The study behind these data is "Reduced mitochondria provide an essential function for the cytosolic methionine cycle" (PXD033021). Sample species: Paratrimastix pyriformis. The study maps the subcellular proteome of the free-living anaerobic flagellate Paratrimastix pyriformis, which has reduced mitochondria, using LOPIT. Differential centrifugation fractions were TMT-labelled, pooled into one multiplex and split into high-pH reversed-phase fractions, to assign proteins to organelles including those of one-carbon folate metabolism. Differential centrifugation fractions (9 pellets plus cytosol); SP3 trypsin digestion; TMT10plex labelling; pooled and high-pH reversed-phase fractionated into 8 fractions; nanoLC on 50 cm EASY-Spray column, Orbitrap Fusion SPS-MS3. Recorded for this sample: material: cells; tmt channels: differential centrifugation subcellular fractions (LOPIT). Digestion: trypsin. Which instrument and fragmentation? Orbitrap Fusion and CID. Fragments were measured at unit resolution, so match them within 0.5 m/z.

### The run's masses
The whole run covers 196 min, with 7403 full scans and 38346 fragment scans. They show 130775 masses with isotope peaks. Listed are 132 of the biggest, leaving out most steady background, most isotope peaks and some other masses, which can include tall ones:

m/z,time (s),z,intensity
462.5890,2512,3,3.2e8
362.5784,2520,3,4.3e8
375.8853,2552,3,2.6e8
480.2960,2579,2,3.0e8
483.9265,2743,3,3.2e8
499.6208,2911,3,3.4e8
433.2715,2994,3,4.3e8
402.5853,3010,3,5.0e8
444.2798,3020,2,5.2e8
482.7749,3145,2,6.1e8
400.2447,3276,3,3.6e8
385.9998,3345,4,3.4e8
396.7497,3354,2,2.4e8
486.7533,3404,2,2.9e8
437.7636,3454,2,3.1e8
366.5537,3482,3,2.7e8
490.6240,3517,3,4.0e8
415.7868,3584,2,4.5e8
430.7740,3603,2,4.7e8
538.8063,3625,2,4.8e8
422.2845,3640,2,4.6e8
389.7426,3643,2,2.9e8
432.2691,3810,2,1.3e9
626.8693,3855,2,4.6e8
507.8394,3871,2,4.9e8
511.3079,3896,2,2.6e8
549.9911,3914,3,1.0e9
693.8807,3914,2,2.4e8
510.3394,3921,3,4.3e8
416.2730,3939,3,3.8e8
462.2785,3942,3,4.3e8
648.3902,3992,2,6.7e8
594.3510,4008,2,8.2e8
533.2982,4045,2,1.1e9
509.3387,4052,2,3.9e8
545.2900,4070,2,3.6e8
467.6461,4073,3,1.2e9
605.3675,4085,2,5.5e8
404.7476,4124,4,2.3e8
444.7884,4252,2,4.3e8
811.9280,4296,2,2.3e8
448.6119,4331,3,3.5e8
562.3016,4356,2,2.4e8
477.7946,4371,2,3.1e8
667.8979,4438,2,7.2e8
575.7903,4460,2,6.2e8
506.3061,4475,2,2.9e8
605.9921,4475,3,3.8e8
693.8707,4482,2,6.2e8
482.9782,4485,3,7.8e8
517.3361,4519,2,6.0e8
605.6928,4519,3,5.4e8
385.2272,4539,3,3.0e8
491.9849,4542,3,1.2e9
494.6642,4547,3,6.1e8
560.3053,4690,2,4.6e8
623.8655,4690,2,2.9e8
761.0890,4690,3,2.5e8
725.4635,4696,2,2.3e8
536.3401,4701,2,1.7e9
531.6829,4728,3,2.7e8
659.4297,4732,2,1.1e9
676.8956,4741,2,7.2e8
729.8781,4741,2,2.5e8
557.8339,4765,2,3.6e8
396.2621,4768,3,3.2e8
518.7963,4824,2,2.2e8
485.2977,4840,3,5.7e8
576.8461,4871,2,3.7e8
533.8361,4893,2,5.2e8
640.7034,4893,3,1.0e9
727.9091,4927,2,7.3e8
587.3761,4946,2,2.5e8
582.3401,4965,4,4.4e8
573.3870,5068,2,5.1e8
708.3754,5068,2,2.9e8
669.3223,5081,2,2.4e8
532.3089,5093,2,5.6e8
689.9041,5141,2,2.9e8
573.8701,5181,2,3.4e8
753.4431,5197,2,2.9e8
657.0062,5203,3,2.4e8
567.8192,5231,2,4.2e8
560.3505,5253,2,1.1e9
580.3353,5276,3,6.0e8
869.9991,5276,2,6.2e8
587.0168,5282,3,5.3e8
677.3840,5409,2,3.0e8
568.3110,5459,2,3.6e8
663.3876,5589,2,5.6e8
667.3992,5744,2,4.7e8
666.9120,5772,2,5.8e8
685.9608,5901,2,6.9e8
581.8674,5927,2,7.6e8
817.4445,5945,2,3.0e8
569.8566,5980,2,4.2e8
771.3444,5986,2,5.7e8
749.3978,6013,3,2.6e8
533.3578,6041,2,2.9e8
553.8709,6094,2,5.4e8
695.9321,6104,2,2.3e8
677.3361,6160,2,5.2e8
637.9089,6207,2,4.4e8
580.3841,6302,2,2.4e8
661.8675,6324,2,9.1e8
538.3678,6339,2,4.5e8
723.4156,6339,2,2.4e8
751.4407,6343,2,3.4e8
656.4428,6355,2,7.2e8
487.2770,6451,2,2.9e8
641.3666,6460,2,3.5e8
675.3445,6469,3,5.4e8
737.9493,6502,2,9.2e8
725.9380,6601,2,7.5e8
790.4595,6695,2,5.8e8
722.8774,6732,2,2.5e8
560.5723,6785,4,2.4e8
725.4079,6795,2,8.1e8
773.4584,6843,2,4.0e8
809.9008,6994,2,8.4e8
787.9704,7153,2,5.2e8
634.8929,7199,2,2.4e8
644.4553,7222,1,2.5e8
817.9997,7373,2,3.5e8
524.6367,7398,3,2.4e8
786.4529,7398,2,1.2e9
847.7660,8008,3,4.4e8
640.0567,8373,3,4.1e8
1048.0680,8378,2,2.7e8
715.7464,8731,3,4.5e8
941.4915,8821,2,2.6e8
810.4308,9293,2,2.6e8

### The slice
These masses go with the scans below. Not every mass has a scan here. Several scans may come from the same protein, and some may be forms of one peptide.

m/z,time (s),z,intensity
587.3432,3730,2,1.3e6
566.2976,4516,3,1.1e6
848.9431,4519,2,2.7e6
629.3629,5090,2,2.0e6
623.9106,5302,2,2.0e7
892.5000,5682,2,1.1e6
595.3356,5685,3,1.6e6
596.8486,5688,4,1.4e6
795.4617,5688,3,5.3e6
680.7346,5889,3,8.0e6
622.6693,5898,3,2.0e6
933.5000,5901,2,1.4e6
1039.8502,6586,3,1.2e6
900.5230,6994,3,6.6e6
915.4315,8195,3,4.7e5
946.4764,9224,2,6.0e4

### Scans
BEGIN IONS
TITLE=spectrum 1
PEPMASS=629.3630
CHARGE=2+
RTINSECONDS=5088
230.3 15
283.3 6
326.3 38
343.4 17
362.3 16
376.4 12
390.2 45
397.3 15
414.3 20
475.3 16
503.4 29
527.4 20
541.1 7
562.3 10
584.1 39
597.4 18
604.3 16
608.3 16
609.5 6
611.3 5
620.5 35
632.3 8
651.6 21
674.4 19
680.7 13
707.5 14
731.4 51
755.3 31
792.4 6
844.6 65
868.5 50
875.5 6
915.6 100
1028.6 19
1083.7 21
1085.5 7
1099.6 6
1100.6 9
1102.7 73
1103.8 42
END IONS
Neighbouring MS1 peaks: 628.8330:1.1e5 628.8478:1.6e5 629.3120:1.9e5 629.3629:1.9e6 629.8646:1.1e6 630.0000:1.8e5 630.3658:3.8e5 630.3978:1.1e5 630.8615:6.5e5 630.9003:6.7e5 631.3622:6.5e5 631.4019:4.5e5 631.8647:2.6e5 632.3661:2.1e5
Peptide call: unidentified

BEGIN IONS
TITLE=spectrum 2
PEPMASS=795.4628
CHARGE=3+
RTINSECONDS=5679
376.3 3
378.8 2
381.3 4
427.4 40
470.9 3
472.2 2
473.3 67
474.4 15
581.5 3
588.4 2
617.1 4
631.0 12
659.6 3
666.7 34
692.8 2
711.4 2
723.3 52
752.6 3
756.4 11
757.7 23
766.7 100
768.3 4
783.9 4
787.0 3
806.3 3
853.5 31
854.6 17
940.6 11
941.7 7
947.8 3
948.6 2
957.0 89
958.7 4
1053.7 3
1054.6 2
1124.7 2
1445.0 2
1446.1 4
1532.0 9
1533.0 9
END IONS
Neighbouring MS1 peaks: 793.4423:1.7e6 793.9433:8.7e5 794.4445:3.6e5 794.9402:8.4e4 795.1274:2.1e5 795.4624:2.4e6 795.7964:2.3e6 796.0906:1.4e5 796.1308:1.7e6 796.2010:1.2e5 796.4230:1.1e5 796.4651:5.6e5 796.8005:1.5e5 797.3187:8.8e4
Peptide call: (tmt)-DRPLPAGPQVALSPPADPK(tmt)
Assignment confidence: 0.99
Could also be: none in contention
Protein: Ribosome biogenesis protein NSA2 (PAPYR_5619, A0ABQ8UME6)
Explained peaks: 376.3 [y1] | 378.8 [y5++] | 427.4 [y6++] | 470.9 [y7++] | 473.3 [y2] | 474.4 [y2 13C] | 581.5 [b9++] | 588.4 [y3] | 631.0 [b10++] | 666.7 [b11++] | 711.4 [b4] | 723.3 [b12++] | 756.4 [y5] | 757.7 [b13-H2O++] | 766.7 [b13++] | 853.5 [y6] | 854.6 [y6 13C] | 940.6 [y7] | 941.7 [y7 13C] | 957.0 [b17++] | 1053.7 [y8] | 1054.6 [y8 13C] | 1124.7 [y9] | 1445.0 [b12] | 1532.0 [b13] | 1533.0 [b13 13C]

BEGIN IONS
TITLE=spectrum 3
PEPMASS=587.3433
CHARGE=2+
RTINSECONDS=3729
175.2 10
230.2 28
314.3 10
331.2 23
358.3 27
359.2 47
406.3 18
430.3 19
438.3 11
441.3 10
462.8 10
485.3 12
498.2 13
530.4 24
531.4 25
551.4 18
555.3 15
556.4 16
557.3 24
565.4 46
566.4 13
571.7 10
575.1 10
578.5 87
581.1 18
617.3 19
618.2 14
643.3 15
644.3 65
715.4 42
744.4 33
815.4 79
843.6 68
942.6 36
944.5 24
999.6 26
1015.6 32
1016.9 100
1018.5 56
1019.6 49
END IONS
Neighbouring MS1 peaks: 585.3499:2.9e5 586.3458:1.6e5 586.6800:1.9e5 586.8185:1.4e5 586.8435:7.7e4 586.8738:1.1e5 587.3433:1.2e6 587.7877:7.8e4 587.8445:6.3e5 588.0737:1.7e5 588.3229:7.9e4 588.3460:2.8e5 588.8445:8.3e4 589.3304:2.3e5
Peptide call: (tmt)-EATLAQVGR
Assignment confidence: 0.99
Could also be: none in contention
Protein: Ribosome biogenesis protein NSA2 (PAPYR_5619, A0ABQ8UME6)
Explained peaks: 175.2 [y1] | 230.2 [y4++] | 331.2 [y3 or a1] | 359.2 [b1] | 430.3 [b2] | 530.4 [y5] | 531.4 [b3] | 578.5 [precursor-H2O++] | 643.3 [y6] | 644.3 [b4] | 715.4 [b5] | 744.4 [y7] | 815.4 [y8] | 843.6 [b6] | 942.6 [b7] | 999.6 [b8]

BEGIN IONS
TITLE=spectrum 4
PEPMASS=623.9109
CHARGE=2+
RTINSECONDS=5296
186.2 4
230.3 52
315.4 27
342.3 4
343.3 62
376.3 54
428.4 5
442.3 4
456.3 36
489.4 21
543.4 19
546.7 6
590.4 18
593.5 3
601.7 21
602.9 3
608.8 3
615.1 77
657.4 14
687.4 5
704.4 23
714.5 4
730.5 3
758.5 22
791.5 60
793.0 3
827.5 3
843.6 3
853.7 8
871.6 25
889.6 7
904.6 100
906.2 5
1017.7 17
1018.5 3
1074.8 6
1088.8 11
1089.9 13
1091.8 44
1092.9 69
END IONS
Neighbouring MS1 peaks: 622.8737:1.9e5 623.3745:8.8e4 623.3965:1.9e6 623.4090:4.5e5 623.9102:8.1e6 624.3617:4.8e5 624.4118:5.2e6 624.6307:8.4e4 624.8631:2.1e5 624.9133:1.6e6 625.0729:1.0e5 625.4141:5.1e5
Peptide call: (tmt)-ILSNTIK(tmt)
Assignment confidence: 0.99
Could also be: none in contention
Protein: Ribosome biogenesis protein NSA2 (PAPYR_5619, A0ABQ8UME6)
Explained peaks: 315.4 [a1] | 343.3 [b1] | 376.3 [y1] | 428.4 [a2] | 456.3 [b2] | 489.4 [y2] | 543.4 [b3] | 590.4 [y3] | 615.1 [precursor-H2O++] | 657.4 [b4] | 687.4 [y4-NH3] | 704.4 [y4] | 730.5 [a5] | 758.5 [b5] | 791.5 [y5] | 843.6 [a6] | 871.6 [b6] | 904.6 [y6]

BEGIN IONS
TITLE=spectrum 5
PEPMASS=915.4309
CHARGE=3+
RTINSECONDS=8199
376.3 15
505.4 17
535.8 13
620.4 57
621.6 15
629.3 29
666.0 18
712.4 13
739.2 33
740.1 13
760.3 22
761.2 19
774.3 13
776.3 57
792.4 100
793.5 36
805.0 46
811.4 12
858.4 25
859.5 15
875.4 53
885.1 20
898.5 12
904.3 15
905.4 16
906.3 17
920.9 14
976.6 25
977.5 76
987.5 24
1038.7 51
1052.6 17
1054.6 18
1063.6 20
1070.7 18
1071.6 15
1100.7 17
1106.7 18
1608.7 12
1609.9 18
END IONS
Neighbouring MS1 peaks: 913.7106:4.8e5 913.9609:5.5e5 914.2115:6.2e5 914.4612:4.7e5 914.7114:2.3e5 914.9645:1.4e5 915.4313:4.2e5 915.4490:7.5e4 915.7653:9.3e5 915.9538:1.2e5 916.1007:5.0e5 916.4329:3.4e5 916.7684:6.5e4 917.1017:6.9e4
Peptide call: (tmt)-SVENQAELDDFMC(cam)ALDGDEK(tmt)
Assignment confidence: 0.99
Could also be: none in contention
Protein: phosphopyruvate hydratase (PAPYR_1396, A0SNX4)
Explained peaks: 376.3 [y1] | 505.4 [y2] | 620.4 [y3] | 621.6 [y3 13C] | 666.0 [b10++] | 739.2 [b11++] | 774.3 [y5-H2O] | 792.4 [y5] | 793.5 [y5 13C] | 805.0 [b12++] | 858.4 [b6] | 859.5 [b6 13C] | 885.1 [b13++] | 905.4 [y6] | 920.9 [b14++] | 976.6 [y7] | 987.5 [b7] | 1100.7 [y17++ or b8] | 1608.7 [b12]

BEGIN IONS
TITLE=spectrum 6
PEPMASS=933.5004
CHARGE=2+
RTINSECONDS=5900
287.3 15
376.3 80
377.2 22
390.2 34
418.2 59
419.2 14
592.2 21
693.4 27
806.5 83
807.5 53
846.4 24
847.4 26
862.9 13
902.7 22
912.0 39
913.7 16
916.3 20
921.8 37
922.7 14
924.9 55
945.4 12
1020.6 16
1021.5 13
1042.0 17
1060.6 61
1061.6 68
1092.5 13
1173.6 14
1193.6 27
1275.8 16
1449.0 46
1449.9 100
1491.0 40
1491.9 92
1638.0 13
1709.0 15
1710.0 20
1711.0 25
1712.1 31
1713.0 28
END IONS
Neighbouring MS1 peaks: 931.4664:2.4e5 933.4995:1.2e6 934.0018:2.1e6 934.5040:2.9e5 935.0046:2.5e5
Peptide call: (tmt)-GMPTTEVDLTTDK(tmt)
Assignment confidence: 0.99
Could also be: none in contention
Protein: phosphopyruvate hydratase (PAPYR_1396, A0SNX4)
Explained peaks: 287.3 [b1] | 376.3 [y1] | 377.2 [y1 13C] | 390.2 [a2] | 418.2 [b2] | 419.2 [b2 13C] | 592.2 [y3] | 693.4 [y4] | 806.5 [y5] | 807.5 [y5 13C] | 846.4 [b6] | 921.8 [y6] | 922.7 [y6 13C] | 924.9 [precursor-H2O++] | 945.4 [b7] | 1020.6 [y7] | 1060.6 [b8] | 1173.6 [b9] | 1449.0 [y11] | 1491.0 [b12]

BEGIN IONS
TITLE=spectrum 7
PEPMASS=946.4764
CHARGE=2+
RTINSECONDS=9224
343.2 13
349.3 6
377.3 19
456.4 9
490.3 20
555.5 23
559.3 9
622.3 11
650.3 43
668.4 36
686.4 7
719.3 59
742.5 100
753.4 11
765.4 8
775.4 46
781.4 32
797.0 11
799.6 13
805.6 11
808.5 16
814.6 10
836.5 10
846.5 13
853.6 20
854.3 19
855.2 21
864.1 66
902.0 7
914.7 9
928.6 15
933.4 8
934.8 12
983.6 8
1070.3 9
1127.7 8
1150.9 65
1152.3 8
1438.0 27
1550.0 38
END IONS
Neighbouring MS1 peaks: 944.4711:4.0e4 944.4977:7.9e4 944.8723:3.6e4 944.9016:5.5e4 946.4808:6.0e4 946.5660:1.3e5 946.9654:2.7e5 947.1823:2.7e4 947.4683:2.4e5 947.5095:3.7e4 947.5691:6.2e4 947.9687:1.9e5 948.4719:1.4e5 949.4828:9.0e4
Peptide call: not identified

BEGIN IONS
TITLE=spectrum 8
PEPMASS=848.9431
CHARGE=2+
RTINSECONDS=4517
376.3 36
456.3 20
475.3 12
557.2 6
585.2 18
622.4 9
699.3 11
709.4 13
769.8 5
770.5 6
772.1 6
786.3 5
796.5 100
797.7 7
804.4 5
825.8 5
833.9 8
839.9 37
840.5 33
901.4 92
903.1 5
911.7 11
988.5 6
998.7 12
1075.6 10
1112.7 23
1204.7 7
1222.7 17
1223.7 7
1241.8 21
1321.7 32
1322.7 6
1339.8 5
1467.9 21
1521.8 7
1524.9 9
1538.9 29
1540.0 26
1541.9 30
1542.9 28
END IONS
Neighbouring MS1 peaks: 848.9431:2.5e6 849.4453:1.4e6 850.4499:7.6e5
Peptide call: (tmt)-PEENSDSSFVK(tmt)
Assignment confidence: 0.99
Could also be: none in contention
Protein: Ribosome biogenesis protein NSA2 (PAPYR_5619, A0ABQ8UME6)
Explained peaks: 376.3 [y1] | 456.3 [b2] | 475.3 [y2] | 585.2 [b3] | 622.4 [y3] | 699.3 [b4] | 709.4 [y4] | 786.3 [b5] | 796.5 [y5] | 797.7 [y5 13C] | 839.9 [precursor-H2O++] | 901.4 [b6] | 911.7 [y6] | 988.5 [b7] | 998.7 [y7] | 1075.6 [b8] | 1112.7 [y8] | 1204.7 [b9-H2O] | 1222.7 [b9] | 1241.8 [y9] | 1321.7 [b10] | 1322.7 [b10 13C]

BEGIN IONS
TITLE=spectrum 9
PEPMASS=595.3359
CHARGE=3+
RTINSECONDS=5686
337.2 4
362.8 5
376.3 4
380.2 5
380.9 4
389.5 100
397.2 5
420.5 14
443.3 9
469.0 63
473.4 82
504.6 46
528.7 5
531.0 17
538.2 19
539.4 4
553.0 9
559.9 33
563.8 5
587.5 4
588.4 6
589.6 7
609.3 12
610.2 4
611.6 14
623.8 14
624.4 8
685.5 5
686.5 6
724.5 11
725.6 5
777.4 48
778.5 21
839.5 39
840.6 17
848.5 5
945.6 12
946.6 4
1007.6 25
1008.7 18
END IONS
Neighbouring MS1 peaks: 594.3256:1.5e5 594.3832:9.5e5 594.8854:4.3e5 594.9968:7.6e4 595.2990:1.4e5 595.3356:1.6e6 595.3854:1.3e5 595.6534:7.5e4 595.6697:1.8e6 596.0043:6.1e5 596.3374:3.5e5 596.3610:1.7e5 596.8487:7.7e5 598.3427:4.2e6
Peptide call: (tmt)-AAAPALDPAPAAPAHTL
Assignment confidence: 0.99
Could also be: none in contention
Protein: Ribosome biogenesis protein NSA2 (PAPYR_5619, A0ABQ8UME6)
Explained peaks: 380.2 [y8-H2O++] | 389.5 [y8++] | 420.5 [b7++] | 443.3 [b3] | 469.0 [b8++] | 473.4 [y10++] | 504.6 [b9++] | 531.0 [y11++] | 538.2 [y5] | 539.4 [y5 13C] | 553.0 [b10++] | 587.5 [y12++] | 588.4 [b11++] | 609.3 [y6] | 610.2 [y6 13C] | 623.8 [b12++] | 724.5 [b6] | 725.6 [b6 13C] | 777.4 [y8] | 778.5 [y8 13C] | 839.5 [b7] | 840.6 [b7 13C] | 848.5 [y9] | 945.6 [y10] | 946.6 [y10 13C] | 1007.6 [b9] | 1008.7 [b9 13C]

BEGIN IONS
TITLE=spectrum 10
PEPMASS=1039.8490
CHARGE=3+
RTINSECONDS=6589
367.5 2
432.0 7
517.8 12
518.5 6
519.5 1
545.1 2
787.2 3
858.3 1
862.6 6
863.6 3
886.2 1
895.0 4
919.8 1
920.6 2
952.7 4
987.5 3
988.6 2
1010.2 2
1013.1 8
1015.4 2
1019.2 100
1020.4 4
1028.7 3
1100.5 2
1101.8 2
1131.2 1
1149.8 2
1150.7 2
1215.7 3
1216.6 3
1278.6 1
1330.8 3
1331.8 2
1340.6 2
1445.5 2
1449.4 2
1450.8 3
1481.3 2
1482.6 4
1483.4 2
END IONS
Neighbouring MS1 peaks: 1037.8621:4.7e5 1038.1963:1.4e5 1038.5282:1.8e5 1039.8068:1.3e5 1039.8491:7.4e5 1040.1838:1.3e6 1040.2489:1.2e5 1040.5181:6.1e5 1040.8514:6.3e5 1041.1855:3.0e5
Peptide call: (tmt)-SVENQAELDDFM(ox)C(cam)ALDGDEK(tmt)K(tmt)
Assignment confidence: 0.99
Could also be: none in contention
Protein: phosphopyruvate hydratase (PAPYR_1396, A0SNX4)
Explained peaks: 432.0 [y3++] | 517.8 [y5++] | 862.6 [y3] | 863.6 [y3 13C] | 987.5 [b7] | 1215.7 [b9] | 1330.8 [b10] | 1331.8 [b10 13C]

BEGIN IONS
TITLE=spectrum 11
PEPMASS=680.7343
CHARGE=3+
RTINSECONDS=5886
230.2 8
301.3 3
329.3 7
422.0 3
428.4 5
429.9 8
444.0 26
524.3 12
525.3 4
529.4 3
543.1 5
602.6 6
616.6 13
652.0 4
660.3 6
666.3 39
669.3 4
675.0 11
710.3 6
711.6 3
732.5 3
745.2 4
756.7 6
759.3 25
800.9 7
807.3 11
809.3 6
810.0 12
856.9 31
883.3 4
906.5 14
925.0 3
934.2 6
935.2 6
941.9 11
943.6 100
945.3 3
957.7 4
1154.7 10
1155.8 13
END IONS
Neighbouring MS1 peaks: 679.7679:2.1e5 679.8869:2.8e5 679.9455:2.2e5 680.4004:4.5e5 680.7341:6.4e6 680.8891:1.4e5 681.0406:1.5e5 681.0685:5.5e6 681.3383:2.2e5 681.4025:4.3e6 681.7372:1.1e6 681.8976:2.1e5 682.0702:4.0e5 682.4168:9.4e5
Peptide call: (tmt)-VVTK(tmt)PTFVGETFTR
Assignment confidence: 0.99
Could also be: none in contention
Protein: Ribosome biogenesis protein NSA2 (PAPYR_5619, A0ABQ8UME6)
Explained peaks: 301.3 [a1] | 329.3 [b1] | 428.4 [b2] | 444.0 [b4++] | 524.3 [y4] | 525.3 [y4 13C] | 543.1 [b6++] | 616.6 [b7++] | 666.3 [b8++] | 675.0 [precursor-H2O+++] | 710.3 [y6] | 756.7 [y11++] | 759.3 [b10++] | 807.3 [y12++] | 809.3 [y7] | 810.0 [b11++] | 856.9 [y13++] | 883.3 [b12++] | 1154.7 [y10]

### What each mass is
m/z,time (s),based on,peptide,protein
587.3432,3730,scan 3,(tmt)-EATLAQVGR,Ribosome biogenesis protein NSA2 (A0ABQ8UME6)
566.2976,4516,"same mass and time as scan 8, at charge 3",(tmt)-PEENSDSSFVK(tmt),Ribosome biogenesis protein NSA2 (A0ABQ8UME6)
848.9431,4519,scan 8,(tmt)-PEENSDSSFVK(tmt),Ribosome biogenesis protein NSA2 (A0ABQ8UME6)
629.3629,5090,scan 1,unknown,-
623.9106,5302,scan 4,(tmt)-ILSNTIK(tmt),Ribosome biogenesis protein NSA2 (A0ABQ8UME6)
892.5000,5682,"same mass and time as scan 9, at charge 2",(tmt)-AAAPALDPAPAAPAHTL,Ribosome biogenesis protein NSA2 (A0ABQ8UME6)
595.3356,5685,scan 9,(tmt)-AAAPALDPAPAAPAHTL,Ribosome biogenesis protein NSA2 (A0ABQ8UME6)
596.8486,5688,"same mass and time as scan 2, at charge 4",(tmt)-DRPLPAGPQVALSPPADPK(tmt),Ribosome biogenesis protein NSA2 (A0ABQ8UME6)
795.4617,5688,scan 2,(tmt)-DRPLPAGPQVALSPPADPK(tmt),Ribosome biogenesis protein NSA2 (A0ABQ8UME6)
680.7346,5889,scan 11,(tmt)-VVTK(tmt)PTFVGETFTR,Ribosome biogenesis protein NSA2 (A0ABQ8UME6)
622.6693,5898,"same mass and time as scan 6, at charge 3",(tmt)-GMPTTEVDLTTDK(tmt),phosphopyruvate hydratase (A0SNX4)
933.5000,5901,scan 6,(tmt)-GMPTTEVDLTTDK(tmt),phosphopyruvate hydratase (A0SNX4)
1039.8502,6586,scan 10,(tmt)-SVENQAELDDFM(ox)C(cam)ALDGDEK(tmt)K(tmt),phosphopyruvate hydratase (A0SNX4)
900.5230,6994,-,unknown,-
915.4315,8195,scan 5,(tmt)-SVENQAELDDFMC(cam)ALDGDEK(tmt),phosphopyruvate hydratase (A0SNX4)
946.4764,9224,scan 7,unknown,-

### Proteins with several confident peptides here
- Scans 2, 3, 4, 8, 9 and 11: 6 peptides of Ribosome biogenesis protein NSA2 (PAPYR_5619, A0ABQ8UME6). These scans cover residues 1142-1150, 1776-1782, 1824-1837, 1936-1946 and 2270-2305 of its 2323 residues.
- Scans 5, 6 and 10: 3 peptides of phosphopyruvate hydratase (PAPYR_1396, A0SNX4). These scans cover residues 18-30 and 82-102 of its 440 residues.